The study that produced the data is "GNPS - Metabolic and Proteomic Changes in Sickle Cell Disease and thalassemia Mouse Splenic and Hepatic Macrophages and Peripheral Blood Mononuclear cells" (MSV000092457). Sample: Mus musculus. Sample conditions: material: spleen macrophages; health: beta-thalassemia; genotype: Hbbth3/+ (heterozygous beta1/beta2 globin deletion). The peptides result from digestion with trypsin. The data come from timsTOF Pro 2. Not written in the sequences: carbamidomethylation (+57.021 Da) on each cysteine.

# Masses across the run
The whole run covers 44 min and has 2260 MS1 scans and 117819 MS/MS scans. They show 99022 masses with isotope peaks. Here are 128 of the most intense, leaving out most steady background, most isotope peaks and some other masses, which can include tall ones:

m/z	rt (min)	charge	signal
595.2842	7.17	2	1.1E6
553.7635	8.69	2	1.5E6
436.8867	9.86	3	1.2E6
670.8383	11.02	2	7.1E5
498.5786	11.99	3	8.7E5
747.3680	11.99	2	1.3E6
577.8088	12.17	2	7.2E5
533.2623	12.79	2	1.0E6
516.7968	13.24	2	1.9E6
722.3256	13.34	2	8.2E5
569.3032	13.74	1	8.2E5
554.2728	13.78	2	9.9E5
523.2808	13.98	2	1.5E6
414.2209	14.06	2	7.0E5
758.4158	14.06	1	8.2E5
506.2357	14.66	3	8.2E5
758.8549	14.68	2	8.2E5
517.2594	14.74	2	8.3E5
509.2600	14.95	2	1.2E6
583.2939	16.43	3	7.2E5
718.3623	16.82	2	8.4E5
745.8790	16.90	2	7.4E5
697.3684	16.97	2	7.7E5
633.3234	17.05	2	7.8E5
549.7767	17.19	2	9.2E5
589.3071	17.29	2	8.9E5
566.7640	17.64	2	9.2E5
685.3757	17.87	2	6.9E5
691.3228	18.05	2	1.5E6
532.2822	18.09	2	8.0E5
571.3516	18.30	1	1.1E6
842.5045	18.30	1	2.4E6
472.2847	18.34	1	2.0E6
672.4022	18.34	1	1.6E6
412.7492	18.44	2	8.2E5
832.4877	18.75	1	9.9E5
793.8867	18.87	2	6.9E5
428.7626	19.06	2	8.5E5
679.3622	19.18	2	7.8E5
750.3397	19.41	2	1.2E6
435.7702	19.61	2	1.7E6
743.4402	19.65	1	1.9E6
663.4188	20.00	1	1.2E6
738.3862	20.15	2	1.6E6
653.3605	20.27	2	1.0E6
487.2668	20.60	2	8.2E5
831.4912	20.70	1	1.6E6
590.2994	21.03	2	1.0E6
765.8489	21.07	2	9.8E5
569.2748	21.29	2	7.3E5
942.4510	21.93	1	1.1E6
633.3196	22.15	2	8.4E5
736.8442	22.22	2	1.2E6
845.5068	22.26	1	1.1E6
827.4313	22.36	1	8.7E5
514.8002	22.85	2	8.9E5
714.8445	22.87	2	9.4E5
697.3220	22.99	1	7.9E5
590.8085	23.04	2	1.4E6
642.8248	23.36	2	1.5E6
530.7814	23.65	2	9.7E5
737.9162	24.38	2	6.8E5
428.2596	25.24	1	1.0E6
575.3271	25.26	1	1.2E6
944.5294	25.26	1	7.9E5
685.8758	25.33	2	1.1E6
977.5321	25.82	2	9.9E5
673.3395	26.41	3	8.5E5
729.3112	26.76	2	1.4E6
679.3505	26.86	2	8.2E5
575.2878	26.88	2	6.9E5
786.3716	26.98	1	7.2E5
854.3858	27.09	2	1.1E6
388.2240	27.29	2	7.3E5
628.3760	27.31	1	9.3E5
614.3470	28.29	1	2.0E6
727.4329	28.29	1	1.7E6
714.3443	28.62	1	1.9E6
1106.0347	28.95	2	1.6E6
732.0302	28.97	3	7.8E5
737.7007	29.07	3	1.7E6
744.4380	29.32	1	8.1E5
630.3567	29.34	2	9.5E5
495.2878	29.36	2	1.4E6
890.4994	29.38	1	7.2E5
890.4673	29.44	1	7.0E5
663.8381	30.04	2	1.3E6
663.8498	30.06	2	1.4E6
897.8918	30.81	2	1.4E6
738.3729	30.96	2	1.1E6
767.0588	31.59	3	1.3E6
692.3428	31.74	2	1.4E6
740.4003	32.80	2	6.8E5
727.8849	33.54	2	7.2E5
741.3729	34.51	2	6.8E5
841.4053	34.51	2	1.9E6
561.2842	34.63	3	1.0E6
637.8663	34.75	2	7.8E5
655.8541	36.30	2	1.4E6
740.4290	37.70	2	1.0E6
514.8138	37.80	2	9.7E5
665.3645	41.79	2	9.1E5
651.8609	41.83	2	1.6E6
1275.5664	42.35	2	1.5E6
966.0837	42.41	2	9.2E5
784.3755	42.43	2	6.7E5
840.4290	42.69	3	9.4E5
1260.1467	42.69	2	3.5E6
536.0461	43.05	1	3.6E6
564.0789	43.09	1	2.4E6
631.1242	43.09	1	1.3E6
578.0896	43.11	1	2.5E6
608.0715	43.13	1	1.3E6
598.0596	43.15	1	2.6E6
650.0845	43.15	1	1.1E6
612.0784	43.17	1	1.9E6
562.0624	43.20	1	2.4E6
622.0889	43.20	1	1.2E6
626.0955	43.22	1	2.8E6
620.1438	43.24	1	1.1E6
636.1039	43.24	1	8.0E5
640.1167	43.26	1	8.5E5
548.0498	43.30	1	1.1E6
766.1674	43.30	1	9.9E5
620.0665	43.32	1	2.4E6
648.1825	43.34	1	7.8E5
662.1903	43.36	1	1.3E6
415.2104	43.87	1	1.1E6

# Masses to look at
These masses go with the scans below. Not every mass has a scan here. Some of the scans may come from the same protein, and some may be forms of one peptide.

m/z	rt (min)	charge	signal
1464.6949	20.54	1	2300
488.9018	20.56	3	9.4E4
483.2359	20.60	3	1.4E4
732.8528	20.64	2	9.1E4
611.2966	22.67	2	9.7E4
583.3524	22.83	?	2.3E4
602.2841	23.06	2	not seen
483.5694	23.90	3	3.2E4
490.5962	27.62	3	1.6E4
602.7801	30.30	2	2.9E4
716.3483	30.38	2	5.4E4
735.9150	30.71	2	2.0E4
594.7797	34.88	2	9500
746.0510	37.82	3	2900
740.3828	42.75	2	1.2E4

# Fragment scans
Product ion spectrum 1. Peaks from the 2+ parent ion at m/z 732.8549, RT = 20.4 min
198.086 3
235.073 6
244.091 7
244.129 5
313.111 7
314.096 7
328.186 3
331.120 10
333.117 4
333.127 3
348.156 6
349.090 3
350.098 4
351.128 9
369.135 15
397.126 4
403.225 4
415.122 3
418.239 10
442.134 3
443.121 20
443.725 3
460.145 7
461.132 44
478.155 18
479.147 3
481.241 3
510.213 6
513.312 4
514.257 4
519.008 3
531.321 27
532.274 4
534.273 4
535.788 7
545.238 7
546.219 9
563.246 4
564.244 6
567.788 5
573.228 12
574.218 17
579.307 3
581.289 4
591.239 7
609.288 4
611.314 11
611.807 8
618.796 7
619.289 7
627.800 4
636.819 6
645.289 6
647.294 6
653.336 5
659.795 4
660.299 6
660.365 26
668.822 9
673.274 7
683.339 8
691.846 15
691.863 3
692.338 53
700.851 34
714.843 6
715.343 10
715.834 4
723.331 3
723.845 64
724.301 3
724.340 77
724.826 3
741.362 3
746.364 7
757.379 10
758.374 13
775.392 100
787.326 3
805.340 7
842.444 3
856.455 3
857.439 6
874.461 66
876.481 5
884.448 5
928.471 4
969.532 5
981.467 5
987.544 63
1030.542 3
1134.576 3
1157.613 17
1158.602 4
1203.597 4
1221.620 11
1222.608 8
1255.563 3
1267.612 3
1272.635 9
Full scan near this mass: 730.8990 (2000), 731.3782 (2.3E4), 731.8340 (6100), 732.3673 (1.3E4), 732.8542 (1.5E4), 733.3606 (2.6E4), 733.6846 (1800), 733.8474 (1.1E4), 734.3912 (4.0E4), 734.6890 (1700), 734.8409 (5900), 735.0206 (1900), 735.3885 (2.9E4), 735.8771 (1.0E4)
Matches:
1. QDSM[Oxidation]LVDELRDK, probability 0.99
Matched peaks:
418.239 y3
531.321 y4
660.365 y5
775.392 y6
874.461 y7
987.544 y8
1134.576 y9
567.788 y9++
1221.620 y10
611.314 y10++
668.822 y11++
244.091 b2
331.120 b3
478.155 b4
591.239 b5
805.340 b7
659.795 b11++
244.129 y2-H2O
513.312 y4-H2O
757.379 y6-H2O
758.374 y6-NH3
856.455 y7-H2O
857.439 y7-NH3
969.532 y8-H2O
1157.613 y10-CH4SO
1203.597 y10-H2O
579.307 y10-CH4SO++
1272.635 y11-CH4SO
636.819 y11-CH4SO++
660.299 y11-NH3++
313.111 b3-H2O
314.096 b3-NH3
460.145 b4-H2O
461.132 b4-NH3
573.228 b5-H2O
574.218 b5-NH3
673.274 b6-NH3
787.326 b7-H2O
563.246 a5
700.851 precursor-CH4SO++
723.845 precursor-H2O++
724.340 precursor-NH3++
235.073 int(SM[Oxidation])
328.186 int(LVD)
348.156 int(SM[Oxidation]L)
350.098 int(DSM[Oxidation])
514.257 int(DELR)

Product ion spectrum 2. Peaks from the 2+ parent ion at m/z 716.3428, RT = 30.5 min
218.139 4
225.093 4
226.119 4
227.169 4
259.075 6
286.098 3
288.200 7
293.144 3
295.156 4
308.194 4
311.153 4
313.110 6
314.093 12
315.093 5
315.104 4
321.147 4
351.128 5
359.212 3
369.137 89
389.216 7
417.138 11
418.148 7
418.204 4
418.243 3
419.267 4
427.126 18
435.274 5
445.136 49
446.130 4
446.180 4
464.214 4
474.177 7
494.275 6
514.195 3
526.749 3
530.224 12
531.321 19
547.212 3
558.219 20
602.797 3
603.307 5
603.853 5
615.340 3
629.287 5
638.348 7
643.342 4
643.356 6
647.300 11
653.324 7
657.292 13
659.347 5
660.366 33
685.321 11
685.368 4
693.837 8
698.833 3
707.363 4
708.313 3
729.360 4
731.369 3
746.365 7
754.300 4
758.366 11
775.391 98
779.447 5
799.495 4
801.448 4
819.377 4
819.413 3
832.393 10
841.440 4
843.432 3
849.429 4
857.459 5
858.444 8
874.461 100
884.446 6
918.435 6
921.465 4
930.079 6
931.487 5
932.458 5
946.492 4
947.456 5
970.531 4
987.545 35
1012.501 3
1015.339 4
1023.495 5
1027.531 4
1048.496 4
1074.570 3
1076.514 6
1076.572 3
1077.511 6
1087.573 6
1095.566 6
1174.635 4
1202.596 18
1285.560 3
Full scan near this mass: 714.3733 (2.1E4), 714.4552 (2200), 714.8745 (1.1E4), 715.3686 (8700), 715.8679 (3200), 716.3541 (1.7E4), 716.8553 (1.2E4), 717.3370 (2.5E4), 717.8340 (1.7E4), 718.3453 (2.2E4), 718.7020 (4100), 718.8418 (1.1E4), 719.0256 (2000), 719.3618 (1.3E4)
Compared with scan 1, this peptide measures about 33.02 Da lighter. Shared peaks include that scan's y3, y4, y5, y6, y7 and y8. Shifted by that mass: that scan's b4 to 445.136, b5 to 558.219.
Matches:
1. [Gln->pyro-Glu]-QDSMLVDELRDK, probability 0.99
Matched peaks:
418.243 y3
531.321 y4
660.366 y5
775.391 y6
874.461 y7
987.545 y8
494.275 y8++
603.307 y10++
314.093 b3
445.136 b4
558.219 b5
657.292 b6
1285.560 b11
643.342 y5-NH3
758.366 y6-NH3
970.531 y8-NH3
427.126 b4-H2O
754.300 b7-H2O
286.098 a3
530.224 a5

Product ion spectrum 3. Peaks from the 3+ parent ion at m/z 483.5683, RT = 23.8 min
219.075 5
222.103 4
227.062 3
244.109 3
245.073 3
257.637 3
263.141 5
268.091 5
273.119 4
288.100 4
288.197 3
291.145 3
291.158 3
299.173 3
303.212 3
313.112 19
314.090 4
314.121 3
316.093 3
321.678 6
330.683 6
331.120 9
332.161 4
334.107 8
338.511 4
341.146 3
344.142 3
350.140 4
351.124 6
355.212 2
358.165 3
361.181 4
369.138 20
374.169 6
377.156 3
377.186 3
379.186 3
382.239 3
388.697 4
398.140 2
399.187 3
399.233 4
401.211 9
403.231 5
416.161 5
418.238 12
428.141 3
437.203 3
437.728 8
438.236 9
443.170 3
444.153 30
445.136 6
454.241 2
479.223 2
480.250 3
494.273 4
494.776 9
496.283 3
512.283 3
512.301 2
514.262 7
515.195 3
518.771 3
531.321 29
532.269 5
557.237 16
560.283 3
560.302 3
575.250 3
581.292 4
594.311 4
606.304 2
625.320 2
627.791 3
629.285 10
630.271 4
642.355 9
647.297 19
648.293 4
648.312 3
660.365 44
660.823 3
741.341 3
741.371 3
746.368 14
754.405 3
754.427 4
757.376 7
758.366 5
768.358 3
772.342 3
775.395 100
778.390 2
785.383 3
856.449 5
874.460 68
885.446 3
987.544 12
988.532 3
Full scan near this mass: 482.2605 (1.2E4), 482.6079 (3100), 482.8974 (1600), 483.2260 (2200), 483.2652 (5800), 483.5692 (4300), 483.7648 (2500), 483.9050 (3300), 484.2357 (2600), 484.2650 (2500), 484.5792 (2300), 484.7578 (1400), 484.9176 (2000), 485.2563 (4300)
Relative to scan 1, this peptide measures about 16.01 Da lighter. Shared peaks include that scan's b3, y3, y4, y5, y6, y7 and y8. Shifted by that mass, divided by the ion's charge: that scan's y11++ to 660.823.
Matches:
1. QDSMLVDELRDK, probability 0.99
Matched peaks:
418.238 y3
531.321 y4
660.365 y5
330.683 y5++
775.395 y6
874.460 y7
437.728 y7++
987.544 y8
494.273 y8++
660.823 y11++
331.120 b3
575.250 b5
401.211 y3-NH3
642.355 y5-H2O
321.678 y5-H2O++
757.376 y6-H2O
758.366 y6-NH3
856.449 y7-H2O
594.311 y10-H2O++
227.062 b2-NH3
313.112 b3-H2O
314.090 b3-NH3
444.153 b4-H2O
445.136 b4-NH3
557.237 b5-H2O
316.093 int(DSM-H2O)
332.161 int(SML)
334.107 int(DSM)
344.142 int(VDE)
399.233 int(ELR)
514.262 int(DELR)

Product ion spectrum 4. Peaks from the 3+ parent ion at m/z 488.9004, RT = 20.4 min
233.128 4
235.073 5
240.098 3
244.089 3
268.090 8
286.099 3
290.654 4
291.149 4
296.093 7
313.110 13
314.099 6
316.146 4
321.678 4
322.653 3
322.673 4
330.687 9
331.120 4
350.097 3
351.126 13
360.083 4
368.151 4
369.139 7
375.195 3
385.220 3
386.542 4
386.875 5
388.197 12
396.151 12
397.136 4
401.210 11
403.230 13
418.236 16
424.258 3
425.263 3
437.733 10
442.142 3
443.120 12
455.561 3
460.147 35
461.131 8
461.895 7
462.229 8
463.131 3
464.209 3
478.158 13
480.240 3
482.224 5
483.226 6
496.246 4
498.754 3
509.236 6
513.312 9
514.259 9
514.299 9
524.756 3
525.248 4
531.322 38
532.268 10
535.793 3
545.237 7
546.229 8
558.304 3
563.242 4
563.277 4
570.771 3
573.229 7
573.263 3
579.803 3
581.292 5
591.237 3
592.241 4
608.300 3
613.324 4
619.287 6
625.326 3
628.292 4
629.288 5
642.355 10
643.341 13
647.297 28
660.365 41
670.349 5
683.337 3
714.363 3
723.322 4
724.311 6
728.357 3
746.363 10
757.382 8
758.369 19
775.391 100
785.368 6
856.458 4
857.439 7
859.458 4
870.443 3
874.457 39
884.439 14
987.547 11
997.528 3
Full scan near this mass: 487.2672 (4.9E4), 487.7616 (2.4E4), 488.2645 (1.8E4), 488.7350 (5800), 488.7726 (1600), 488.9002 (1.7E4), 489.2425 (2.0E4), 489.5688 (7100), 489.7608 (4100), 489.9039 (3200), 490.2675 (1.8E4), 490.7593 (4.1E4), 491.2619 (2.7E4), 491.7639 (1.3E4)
The same neutral mass as scan 1, at another charge and at about the same time. Recurring here: scan 1's b4, b5, y3, y4, y5, y6, y7 and y8.
Matches:
1. QDSM[Oxidation]LVDELRDK, probability 0.99
Matched peaks:
418.236 y3
531.322 y4
660.365 y5
330.687 y5++
775.391 y6
388.197 y6++
874.457 y7
437.733 y7++
987.547 y8
244.089 b2
331.120 b3
478.158 b4
591.237 b5
401.210 y3-NH3
513.312 y4-H2O
514.299 y4-NH3
642.355 y5-H2O
643.341 y5-NH3
321.678 y5-H2O++
757.382 y6-H2O
758.369 y6-NH3
856.458 y7-H2O
857.439 y7-NH3
313.110 b3-H2O
314.099 b3-NH3
460.147 b4-H2O
461.131 b4-NH3
573.229 b5-H2O
563.242 a5
483.226 precursor-NH3+++
235.073 int(SM[Oxidation])
350.097 int(DSM[Oxidation])
385.220 int(LRD)
514.259 int(DELR)

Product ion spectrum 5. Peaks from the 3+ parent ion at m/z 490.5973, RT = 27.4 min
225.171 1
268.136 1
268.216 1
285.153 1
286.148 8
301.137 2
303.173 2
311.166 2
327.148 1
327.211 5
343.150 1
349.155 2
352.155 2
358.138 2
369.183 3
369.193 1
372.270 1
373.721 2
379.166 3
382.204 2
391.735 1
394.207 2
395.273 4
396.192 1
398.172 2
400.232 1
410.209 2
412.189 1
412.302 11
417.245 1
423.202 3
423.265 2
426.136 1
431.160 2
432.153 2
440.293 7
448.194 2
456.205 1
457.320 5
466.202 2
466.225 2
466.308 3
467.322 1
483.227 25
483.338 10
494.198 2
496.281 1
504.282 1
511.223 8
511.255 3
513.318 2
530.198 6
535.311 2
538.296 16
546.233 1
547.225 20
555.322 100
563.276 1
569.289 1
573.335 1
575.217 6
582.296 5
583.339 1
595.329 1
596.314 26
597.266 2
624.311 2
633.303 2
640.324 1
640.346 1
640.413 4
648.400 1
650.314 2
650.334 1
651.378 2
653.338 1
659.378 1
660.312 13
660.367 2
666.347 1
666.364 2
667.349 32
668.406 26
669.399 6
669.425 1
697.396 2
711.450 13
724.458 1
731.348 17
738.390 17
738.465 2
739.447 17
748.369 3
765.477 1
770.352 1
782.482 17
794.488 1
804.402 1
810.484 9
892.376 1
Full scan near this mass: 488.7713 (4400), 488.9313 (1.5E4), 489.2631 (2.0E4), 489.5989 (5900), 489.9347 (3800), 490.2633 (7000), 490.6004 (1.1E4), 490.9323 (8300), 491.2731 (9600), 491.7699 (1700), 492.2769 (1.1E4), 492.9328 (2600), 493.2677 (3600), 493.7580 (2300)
Matches:
1. RIGLDLAALN[Ammonia-loss]M[Oxidation]QR, probability 0.55
2. RIGLDLAALNM[Oxidation]Q[Ammonia-loss]R, probability 0.20
3. another sequence or form, probability 0.25
Matched peaks, taking the likeliest candidate:
303.173 y2
547.225 y4
660.312 y5
731.348 y6
327.211 b3
440.293 b4
555.322 b5
668.406 b6
739.447 b7
810.484 b8
286.148 y2-NH3
483.227 y4-CH4SO
530.198 y4-NH3
596.314 y5-CH4SO
667.349 y6-CH4SO
738.390 y7-CH4SO
423.265 b4-NH3
538.296 b5-NH3
651.378 b6-NH3
412.302 a4
640.413 a6
711.450 a7
782.482 a8

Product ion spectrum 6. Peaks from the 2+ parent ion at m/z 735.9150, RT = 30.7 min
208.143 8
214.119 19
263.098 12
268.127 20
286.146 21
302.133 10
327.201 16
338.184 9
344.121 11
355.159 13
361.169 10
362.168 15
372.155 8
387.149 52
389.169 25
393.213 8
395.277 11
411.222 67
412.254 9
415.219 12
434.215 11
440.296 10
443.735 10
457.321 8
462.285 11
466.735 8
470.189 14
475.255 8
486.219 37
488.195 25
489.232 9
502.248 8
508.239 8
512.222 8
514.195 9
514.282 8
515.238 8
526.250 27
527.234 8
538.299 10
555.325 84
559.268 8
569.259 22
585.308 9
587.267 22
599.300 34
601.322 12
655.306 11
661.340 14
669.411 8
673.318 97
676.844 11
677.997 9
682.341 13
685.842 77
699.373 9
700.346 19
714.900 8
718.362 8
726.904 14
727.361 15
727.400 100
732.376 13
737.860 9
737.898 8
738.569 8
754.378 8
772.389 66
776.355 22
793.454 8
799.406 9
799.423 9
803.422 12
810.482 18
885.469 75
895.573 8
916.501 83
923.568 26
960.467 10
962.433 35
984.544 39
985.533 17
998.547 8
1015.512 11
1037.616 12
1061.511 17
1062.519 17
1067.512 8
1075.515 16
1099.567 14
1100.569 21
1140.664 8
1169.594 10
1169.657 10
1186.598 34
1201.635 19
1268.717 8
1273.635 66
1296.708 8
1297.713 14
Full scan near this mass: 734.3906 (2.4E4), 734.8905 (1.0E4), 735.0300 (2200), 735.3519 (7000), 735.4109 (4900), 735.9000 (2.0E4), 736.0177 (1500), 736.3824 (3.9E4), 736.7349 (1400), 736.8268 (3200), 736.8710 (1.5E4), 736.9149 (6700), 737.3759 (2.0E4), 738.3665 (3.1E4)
Matches:
1. RIGLDLAALNMQR, probability 0.99
Matched peaks:
434.215 y3
661.340 y5
732.376 y6
803.422 y7
916.501 y8
1201.635 y11
601.322 y11++
440.296 b4
555.325 b5
810.482 b8
923.568 b9
462.285 b9++
1037.616 b10
1296.708 b12
286.146 y2-NH3
538.299 b5-NH3
793.454 b8-NH3
895.573 a9
1268.717 a12
726.904 precursor-H2O++
727.400 precursor-NH3++
Likely interfering peptide: TPSSDVLVFDYTK, charge 2, m/z 736.37; its peaks: y3 411.222, b5 488.195, y4 526.250, b6 587.267, y5 673.318, b7 700.346, y6 772.389, b8 799.423, y7 885.469, y8 984.544, b10 1061.511, y9 1099.567, y10 1186.598, y11 1273.635

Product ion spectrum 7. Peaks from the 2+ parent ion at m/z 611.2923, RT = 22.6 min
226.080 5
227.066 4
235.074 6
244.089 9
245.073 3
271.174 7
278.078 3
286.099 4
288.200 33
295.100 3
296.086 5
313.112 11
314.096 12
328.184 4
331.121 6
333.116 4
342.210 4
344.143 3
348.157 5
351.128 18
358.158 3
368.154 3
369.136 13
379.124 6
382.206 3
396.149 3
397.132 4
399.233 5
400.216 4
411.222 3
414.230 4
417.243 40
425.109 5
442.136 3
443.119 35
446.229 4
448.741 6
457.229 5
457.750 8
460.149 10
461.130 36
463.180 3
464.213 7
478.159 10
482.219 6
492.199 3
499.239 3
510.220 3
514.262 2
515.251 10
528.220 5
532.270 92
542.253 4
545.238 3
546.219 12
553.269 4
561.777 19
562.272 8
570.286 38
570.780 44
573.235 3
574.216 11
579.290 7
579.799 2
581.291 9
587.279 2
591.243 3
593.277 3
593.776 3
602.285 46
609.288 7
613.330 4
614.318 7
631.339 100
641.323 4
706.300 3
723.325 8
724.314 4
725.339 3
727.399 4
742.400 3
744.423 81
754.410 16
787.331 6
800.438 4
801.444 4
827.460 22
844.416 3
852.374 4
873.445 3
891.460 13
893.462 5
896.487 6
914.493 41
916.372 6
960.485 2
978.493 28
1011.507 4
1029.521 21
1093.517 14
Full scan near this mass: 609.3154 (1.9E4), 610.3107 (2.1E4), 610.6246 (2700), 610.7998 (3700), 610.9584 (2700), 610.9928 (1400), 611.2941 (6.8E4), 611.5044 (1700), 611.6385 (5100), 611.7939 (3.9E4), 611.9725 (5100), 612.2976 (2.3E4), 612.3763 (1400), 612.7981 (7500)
Relative to scan 4, the neutral mass is about 243.11 Da lighter. Recurring here: that scan's b2, b3, b4 and b5. Moved by the same mass: scan 4's y6 to 532.270 (y4 here), y7 to 631.339 (y5 here), y8 to 744.423 (y6 here).
Matches:
1. QDSM[Oxidation]LVDELR, probability 0.99
Matched peaks:
288.200 y2
417.243 y3
532.270 y4
631.339 y5
744.423 y6
891.460 y7
446.229 y7++
978.493 y8
1093.517 y9
244.089 b2
331.121 b3
478.159 b4
591.243 b5
271.174 y2-NH3
399.233 y3-H2O
400.216 y3-NH3
514.262 y4-H2O
515.251 y4-NH3
613.330 y5-H2O
614.318 y5-NH3
727.399 y6-NH3
827.460 y7-CH4SO
873.445 y7-H2O
414.230 y7-CH4SO++
914.493 y8-CH4SO
960.485 y8-H2O
1029.521 y9-CH4SO
226.080 b2-H2O
227.066 b2-NH3
313.112 b3-H2O
314.096 b3-NH3
460.149 b4-H2O
461.130 b4-NH3
573.235 b5-H2O
574.216 b5-NH3
787.331 b7-H2O
916.372 b8-H2O
579.290 precursor-CH4SO++
602.285 precursor-H2O++
235.074 int(SM[Oxidation])
328.184 int(LVD)
344.143 int(VDE)
348.157 int(SM[Oxidation]L)
358.158 int(DEL)
457.229 int(LVDE)

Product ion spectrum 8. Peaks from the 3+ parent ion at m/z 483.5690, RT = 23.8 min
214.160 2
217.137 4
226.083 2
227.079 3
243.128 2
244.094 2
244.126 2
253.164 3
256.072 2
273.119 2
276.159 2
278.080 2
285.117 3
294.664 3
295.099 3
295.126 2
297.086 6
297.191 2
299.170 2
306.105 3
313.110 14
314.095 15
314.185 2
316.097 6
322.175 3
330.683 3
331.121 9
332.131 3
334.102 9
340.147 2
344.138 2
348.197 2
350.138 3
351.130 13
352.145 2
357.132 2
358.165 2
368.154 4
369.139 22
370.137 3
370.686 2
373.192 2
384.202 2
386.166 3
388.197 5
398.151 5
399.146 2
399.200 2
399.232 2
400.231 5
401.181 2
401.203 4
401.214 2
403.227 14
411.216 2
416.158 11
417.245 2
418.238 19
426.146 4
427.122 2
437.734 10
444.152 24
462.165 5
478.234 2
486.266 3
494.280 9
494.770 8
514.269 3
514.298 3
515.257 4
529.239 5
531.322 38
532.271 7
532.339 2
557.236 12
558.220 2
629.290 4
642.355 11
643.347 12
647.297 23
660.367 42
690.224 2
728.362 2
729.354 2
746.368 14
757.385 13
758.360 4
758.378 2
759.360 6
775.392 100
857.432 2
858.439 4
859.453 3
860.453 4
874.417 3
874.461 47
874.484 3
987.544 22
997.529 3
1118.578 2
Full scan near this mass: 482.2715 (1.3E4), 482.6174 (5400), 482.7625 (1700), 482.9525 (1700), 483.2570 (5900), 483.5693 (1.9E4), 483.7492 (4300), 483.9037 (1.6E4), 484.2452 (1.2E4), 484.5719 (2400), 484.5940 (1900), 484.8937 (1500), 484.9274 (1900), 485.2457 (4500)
Same precursor as scan 3 and at about the same time. Shared peaks include that scan's y4, y5, y5++, y6, y7, y7++, y8 and y8++.
Matches:
1. QDSMLVDELRDK, probability 0.99
Matched peaks:
418.238 y3
531.322 y4
660.367 y5
330.683 y5++
775.392 y6
388.197 y6++
874.461 y7
437.734 y7++
987.544 y8
494.280 y8++
1118.578 y9
244.094 b2
331.121 b3
462.165 b4
244.126 y2-H2O
400.231 y3-H2O
401.214 y3-NH3
514.298 y4-NH3
642.355 y5-H2O
643.347 y5-NH3
322.175 y5-NH3++
757.385 y6-H2O
758.360 y6-NH3
857.432 y7-NH3
226.083 b2-H2O
313.110 b3-H2O
314.095 b3-NH3
444.152 b4-H2O
557.236 b5-H2O
558.220 b5-NH3
399.232 int(ELR)

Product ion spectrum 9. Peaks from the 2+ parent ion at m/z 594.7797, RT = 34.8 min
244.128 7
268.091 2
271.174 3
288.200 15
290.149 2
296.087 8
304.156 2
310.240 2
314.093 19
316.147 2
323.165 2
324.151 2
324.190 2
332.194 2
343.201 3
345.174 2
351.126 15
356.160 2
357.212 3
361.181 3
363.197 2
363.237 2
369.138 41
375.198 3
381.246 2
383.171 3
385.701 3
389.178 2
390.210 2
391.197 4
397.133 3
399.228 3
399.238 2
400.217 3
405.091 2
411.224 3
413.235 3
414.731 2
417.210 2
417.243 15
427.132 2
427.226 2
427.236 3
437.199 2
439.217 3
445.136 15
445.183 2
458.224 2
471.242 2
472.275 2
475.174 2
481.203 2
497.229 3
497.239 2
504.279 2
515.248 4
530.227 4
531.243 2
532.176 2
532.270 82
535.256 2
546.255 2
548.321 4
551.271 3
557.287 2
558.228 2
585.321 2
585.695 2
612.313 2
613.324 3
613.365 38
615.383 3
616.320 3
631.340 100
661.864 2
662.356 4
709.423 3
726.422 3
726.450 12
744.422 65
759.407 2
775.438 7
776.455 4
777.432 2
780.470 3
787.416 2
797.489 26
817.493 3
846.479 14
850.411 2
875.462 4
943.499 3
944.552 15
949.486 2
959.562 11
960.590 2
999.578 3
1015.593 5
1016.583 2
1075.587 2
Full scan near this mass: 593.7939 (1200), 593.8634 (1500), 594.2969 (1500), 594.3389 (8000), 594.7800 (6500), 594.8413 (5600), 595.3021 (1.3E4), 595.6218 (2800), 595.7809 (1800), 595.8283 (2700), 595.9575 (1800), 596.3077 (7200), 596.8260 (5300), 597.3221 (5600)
Compared with scan 2, this peptide measures about 243.13 Da lighter. The peaks in common include that scan's b3 and b4. Shifted by that mass: that scan's y4 to 288.200 (y2 here), y5 to 417.243 (y3 here), y6 to 532.270 (y4 here), y7 to 631.340 (y5 here), y8 to 744.422 (y6 here).
Matches:
1. [Gln->pyro-Glu]-QDSMLVDELR, probability 0.99
Matched peaks:
288.200 y2
417.243 y3
532.270 y4
631.340 y5
744.422 y6
875.462 y7
314.093 b3
445.136 b4
271.174 y2-NH3
399.238 y3-H2O
400.217 y3-NH3
515.248 y4-NH3
613.324 y5-H2O
296.087 b3-H2O
427.132 b4-H2O
Likely interfering peptide: TAAFALPVLER, charge 2, m/z 594.34; its peaks: b3 244.128, b4 391.197, y5 613.365, y6 726.450, y7 797.489, y8 944.552, y9 1015.593

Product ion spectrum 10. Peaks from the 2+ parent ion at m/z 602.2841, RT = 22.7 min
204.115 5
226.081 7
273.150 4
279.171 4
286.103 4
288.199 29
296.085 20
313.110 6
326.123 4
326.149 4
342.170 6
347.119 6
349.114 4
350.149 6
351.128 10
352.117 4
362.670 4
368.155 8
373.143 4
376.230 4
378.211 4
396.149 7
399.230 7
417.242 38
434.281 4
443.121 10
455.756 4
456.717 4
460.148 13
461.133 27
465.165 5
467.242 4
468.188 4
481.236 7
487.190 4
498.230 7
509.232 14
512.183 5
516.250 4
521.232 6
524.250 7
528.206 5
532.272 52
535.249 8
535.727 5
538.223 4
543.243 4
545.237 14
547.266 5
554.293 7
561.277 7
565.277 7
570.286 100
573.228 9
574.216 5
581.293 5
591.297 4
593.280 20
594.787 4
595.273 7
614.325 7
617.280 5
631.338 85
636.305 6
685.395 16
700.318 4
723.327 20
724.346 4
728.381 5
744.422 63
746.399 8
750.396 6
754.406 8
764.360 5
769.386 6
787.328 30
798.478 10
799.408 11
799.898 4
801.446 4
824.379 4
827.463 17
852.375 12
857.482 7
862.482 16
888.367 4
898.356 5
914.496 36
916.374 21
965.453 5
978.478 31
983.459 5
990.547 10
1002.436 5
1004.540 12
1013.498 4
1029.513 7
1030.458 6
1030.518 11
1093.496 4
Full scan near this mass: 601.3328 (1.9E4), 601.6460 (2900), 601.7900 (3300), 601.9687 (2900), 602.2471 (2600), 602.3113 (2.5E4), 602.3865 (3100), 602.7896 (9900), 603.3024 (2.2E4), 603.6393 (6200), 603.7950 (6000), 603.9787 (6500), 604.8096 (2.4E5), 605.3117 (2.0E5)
Compared with scan 7, the neutral mass is about 18.02 Da lighter. Shared peaks include scan 7's y2, y3, y4, y5, y6 and y8. Shifted by that mass: scan 7's b3 to 313.110, b4 to 460.148, b5 to 573.228.
Matches:
1. QD[Dehydrated]SM[Oxidation]LVDELR, probability 0.80
2. another sequence or form, probability 0.20
Matched peaks:
288.199 y2
417.242 y3
532.272 y4
631.338 y5
744.422 y6
978.478 y8
226.081 b2
313.110 b3
460.148 b4
573.228 b5
787.328 b7
916.374 b8
399.230 y3-H2O
614.325 y5-NH3
827.463 y7-CH4SO
914.496 y8-CH4SO
481.236 y8-NH3++
296.085 b3-NH3
396.149 b4-CH4SO
443.121 b4-NH3
509.232 b5-CH4SO
723.327 b7-CH4SO
852.375 b8-CH4SO
898.356 b8-H2O
965.453 b9-CH4SO
545.237 a5
888.367 a8
570.286 precursor-CH4SO++
593.280 precursor-H2O++

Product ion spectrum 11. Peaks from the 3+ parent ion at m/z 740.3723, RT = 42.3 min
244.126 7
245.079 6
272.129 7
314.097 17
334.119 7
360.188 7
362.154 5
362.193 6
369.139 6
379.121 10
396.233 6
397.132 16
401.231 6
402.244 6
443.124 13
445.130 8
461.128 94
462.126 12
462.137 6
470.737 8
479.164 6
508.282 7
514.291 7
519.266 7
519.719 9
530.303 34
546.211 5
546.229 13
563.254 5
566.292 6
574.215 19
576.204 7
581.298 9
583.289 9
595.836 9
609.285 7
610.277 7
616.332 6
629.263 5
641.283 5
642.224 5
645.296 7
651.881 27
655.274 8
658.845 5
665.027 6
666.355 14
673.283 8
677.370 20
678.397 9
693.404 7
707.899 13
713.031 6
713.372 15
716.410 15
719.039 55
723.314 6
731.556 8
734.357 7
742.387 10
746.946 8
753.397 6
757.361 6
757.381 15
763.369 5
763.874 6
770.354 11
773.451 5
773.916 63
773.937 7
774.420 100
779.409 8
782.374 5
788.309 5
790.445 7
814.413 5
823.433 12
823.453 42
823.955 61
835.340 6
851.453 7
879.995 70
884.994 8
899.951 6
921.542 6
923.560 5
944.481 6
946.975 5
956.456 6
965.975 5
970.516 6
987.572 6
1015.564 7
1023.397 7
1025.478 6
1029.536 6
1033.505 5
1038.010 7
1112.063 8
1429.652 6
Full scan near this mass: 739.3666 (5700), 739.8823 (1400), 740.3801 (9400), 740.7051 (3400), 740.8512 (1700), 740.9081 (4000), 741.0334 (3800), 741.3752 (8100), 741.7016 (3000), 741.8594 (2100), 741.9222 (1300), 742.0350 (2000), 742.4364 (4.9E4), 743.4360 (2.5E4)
Matches:
1. [Gln->pyro-Glu]-QDSM[Oxidation]LVDELRDKLFQQVR, probability 0.99
Matched peaks:
402.244 y3
530.303 y4
677.370 y5
790.445 y6
651.881 y10++
716.410 y11++
773.916 y12++
823.453 y13++
879.995 y14++
314.097 b3
461.128 b4
574.215 b5
673.283 b6
788.309 b7
1429.652 b12
1015.564 y8-H2O
508.282 y8-H2O++
397.132 b4-CH4SO
443.124 b4-H2O
609.285 b6-CH4SO
655.274 b6-H2O
719.039 precursor-CH4SO+++
774.420 y12++ isotope
823.955 y13++ isotope

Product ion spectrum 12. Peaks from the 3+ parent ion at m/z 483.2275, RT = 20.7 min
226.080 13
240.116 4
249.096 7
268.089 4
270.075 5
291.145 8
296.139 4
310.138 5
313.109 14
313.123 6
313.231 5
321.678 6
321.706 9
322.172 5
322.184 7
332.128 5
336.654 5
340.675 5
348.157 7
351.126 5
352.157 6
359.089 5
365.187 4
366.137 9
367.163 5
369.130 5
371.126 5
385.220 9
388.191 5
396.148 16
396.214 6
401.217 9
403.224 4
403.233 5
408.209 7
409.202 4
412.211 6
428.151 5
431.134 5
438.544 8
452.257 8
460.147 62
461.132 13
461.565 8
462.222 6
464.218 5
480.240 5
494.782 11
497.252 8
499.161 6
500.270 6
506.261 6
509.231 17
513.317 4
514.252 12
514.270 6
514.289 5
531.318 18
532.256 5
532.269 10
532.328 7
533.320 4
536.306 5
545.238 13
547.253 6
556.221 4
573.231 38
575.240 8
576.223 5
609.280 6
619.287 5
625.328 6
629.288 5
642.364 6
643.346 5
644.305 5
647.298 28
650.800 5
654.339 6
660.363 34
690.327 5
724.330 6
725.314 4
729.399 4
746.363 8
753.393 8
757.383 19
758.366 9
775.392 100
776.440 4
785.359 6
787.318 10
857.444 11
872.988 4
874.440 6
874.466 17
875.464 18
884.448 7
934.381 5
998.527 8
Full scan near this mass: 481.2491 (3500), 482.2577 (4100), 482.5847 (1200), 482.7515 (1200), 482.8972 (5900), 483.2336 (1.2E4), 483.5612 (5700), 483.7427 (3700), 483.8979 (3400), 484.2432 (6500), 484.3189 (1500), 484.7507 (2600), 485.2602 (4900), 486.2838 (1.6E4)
Against scan 2, the neutral mass is about 15.99 Da heavier. Recurring here: scan 2's y4, y5, y6 and y7. Shifted by that mass: scan 2's b4 to 461.132.
Matches:
1. [Gln->pyro-Glu]-QDSM[Oxidation]LVDELRDK, probability 0.90
Matched peaks:
531.318 y4
660.363 y5
775.392 y6
874.466 y7
461.132 b4
401.217 y3-NH3
513.317 y4-H2O
514.289 y4-NH3
642.364 y5-H2O
643.346 y5-NH3
321.678 y5-H2O++
322.172 y5-NH3++
757.383 y6-H2O
758.366 y6-NH3
857.444 y7-NH3
348.157 int(SM[Oxidation]L)
385.220 int(LRD)
875.464 y7 isotope

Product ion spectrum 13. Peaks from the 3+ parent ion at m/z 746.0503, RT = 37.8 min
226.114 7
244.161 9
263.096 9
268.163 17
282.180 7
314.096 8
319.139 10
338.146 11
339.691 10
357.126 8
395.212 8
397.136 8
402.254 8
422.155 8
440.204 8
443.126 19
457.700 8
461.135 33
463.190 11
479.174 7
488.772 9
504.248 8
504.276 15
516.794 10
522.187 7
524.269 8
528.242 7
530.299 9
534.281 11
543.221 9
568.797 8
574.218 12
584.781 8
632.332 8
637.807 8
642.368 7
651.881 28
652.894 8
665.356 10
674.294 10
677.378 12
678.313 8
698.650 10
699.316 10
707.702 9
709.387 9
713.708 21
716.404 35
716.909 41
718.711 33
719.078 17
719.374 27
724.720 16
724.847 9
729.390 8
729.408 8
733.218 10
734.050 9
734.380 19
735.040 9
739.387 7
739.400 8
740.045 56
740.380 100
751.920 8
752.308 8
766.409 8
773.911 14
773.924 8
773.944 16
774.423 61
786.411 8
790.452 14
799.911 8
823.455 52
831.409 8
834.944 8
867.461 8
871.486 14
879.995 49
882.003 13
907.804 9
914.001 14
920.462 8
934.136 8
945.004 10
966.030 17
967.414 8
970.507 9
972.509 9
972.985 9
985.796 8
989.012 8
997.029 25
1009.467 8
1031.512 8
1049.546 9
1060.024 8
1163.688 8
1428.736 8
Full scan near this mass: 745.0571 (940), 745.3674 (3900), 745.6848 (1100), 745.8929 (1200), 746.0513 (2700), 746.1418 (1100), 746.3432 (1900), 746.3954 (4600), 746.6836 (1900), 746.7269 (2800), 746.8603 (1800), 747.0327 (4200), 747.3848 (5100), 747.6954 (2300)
Compared with scan 11, the neutral mass is about 17.03 Da heavier. The peaks in common include that scan's y4, y5, y6, y10++, y11++, y12++, y13++ and y14++.
Matches:
1. QDSM[Oxidation]LVDELRDKLFQQVR, probability 0.99
Matched peaks:
402.254 y3
530.299 y4
677.378 y5
790.452 y6
651.881 y10++
716.404 y11++
773.924 y12++
823.455 y13++
879.995 y14++
997.029 y16++
1031.512 b17++
871.486 y14-NH3++
945.004 y15-NH3++
314.096 b3-NH3
461.135 b4-NH3
574.218 b5-NH3
972.985 b16-H2O++
724.720 precursor-CH4SO+++
740.045 precursor-H2O+++
740.380 precursor-NH3+++
716.909 y11++ isotope

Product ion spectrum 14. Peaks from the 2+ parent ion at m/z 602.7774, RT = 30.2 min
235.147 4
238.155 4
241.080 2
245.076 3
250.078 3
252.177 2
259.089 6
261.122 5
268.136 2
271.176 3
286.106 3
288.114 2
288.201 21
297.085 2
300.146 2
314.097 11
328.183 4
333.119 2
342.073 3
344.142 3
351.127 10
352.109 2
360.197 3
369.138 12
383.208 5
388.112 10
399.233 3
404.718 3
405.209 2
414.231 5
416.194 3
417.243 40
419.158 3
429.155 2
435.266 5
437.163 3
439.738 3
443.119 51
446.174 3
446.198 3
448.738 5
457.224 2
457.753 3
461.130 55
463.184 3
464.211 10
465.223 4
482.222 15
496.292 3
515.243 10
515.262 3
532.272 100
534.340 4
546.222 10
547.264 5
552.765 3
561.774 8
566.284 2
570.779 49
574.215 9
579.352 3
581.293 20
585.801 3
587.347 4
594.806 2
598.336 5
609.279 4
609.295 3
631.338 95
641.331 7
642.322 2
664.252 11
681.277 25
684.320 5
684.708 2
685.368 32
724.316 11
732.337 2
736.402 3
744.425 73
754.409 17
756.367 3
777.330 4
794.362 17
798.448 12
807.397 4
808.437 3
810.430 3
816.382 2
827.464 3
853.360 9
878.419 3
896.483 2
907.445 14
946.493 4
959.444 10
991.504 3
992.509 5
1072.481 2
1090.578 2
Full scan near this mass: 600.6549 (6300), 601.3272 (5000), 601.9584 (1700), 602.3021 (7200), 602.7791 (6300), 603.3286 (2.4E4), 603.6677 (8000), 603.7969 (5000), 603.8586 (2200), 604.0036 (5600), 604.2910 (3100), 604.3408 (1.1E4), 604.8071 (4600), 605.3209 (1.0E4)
Against scan 9, the neutral mass is about 16.00 Da heavier. Recurring here: that scan's b3, y2, y3, y4, y5 and y6. Moved by the same mass: that scan's b4 to 461.130.
Matches:
1. [Gln->pyro-Glu]-QDSM[Oxidation]LVDELR, probability 0.99
Matched peaks:
288.201 y2
417.243 y3
532.272 y4
631.338 y5
744.425 y6
547.264 y9++
314.097 b3
461.130 b4
574.215 b5
271.176 y2-NH3
399.233 y3-H2O
515.243 y4-NH3
827.464 y7-CH4SO
515.262 y9-CH4SO++
443.119 b4-H2O
724.316 b7-CH4SO
286.106 a3
546.222 a5
570.779 precursor-CH4SO++
245.076 int(DE)
328.183 int(LVD)
344.142 int(VDE)
457.224 int(LVDE)
463.184 int(DSM[Oxidation]L)

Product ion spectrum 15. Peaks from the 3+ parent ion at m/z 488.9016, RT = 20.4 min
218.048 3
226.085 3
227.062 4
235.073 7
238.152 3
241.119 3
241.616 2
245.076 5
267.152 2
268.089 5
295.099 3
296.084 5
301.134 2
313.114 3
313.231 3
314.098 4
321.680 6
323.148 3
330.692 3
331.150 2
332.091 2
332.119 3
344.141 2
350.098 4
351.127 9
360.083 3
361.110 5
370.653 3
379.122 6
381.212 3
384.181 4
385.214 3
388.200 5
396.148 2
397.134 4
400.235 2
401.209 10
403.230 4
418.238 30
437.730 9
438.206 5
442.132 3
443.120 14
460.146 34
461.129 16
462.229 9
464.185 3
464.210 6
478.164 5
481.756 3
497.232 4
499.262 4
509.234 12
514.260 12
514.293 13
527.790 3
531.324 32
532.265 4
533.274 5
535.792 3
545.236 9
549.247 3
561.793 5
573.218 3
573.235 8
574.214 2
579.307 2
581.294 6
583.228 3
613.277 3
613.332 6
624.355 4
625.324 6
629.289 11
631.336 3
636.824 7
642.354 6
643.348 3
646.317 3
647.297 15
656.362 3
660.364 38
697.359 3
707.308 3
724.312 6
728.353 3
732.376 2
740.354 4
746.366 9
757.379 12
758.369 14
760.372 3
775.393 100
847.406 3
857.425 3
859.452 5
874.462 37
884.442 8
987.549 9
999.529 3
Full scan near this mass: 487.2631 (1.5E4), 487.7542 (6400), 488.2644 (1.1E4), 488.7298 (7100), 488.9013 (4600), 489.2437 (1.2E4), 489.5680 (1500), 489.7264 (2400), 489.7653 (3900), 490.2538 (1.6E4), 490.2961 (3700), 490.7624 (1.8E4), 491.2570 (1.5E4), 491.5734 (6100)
Same precursor as scan 4 and at about the same time. Shared peaks include that scan's y4, y5, y5++, y6, y6++, y7, y7++ and y8.
Matches:
1. QDSM[Oxidation]LVDELRDK, probability 0.99
Matched peaks:
418.238 y3
531.324 y4
660.364 y5
330.692 y5++
775.393 y6
388.200 y6++
874.462 y7
437.730 y7++
987.549 y8
478.164 b4
400.235 y3-H2O
401.209 y3-NH3
514.293 y4-NH3
642.354 y5-H2O
643.348 y5-NH3
321.680 y5-H2O++
757.379 y6-H2O
758.369 y6-NH3
857.425 y7-NH3
226.085 b2-H2O
227.062 b2-NH3
313.114 b3-H2O
314.098 b3-NH3
460.146 b4-H2O
461.129 b4-NH3
573.235 b5-H2O
574.214 b5-NH3
235.073 int(SM[Oxidation])
245.076 int(DE)
514.260 int(DELR)

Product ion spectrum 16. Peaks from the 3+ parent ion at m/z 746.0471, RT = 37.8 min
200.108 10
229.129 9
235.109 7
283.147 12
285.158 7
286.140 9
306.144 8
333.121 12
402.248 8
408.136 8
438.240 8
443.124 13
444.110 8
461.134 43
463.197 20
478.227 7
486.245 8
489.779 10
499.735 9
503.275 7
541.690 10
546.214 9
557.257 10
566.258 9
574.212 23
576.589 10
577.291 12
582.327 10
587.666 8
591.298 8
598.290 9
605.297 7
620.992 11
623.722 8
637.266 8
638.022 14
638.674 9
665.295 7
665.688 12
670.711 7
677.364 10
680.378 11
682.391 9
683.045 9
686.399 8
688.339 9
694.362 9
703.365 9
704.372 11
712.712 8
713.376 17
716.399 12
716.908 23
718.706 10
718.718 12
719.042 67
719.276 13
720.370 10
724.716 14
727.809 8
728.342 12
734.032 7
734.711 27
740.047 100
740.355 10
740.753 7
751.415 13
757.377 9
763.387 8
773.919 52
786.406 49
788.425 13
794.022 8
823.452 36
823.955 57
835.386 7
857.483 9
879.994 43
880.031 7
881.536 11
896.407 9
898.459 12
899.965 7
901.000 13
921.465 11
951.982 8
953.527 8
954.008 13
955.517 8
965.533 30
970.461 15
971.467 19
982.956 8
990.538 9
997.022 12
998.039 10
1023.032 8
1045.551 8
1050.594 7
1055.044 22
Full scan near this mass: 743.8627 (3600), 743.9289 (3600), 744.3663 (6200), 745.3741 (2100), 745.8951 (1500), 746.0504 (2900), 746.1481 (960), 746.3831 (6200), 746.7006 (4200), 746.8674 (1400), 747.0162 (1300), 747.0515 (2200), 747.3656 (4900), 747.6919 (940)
Same precursor as scan 13 and at about the same time. Recurring here: that scan's y3, y5, y11++, y12++, y13++, y14++ and y16++.
Matches:
1. QDSM[Oxidation]LVDELRDKLFQQVR, probability 0.90
Matched peaks:
402.248 y3
677.364 y5
716.399 y11++
773.919 y12++
823.452 y13++
879.994 y14++
953.527 y15++
997.022 y16++
703.365 y17+++
1045.551 y17-H2O++
461.134 b4-NH3
574.212 b5-NH3
724.716 precursor-CH4SO+++
740.047 precursor-H2O+++
823.955 y13++ isotope

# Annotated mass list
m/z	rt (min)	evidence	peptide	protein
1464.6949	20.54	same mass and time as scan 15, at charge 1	QDSM[Oxidation]LVDELRDK	Epx
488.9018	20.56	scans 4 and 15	QDSM[Oxidation]LVDELRDK	Epx
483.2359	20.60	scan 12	[Gln->pyro-Glu]-QDSM[Oxidation]LVDELRDK	Epx
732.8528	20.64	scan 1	QDSM[Oxidation]LVDELRDK	Epx
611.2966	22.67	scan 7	QDSM[Oxidation]LVDELR	Epx
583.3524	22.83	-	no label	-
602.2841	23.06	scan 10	QD[Dehydrated]SM[Oxidation]LVDELR (uncertain)	Epx, if the peptide is right
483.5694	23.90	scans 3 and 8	QDSMLVDELRDK	Epx
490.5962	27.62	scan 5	RIGLDLAALN[Ammonia-loss]M[Oxidation]QR (uncertain)	Epx, if the peptide is right
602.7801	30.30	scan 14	[Gln->pyro-Glu]-QDSM[Oxidation]LVDELR	Epx
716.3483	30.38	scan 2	[Gln->pyro-Glu]-QDSMLVDELRDK	Epx
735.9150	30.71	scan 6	RIGLDLAALNMQR	Epx
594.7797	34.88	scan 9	[Gln->pyro-Glu]-QDSMLVDELR	Epx
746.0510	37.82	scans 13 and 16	QDSM[Oxidation]LVDELRDKLFQQVR	Epx
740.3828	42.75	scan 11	[Gln->pyro-Glu]-QDSM[Oxidation]LVDELRDKLFQQVR	Epx

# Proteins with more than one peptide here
- Scans 1, 2, 3, 4, 6, 7, 8, 9, 11, 12, 13, 14, 15 and 16: 4 peptides of Eosinophil peroxidase (Epx, P49290). These scans cover residues 533-563 of its 716 residues. Scans 5 and 10 may belong here too.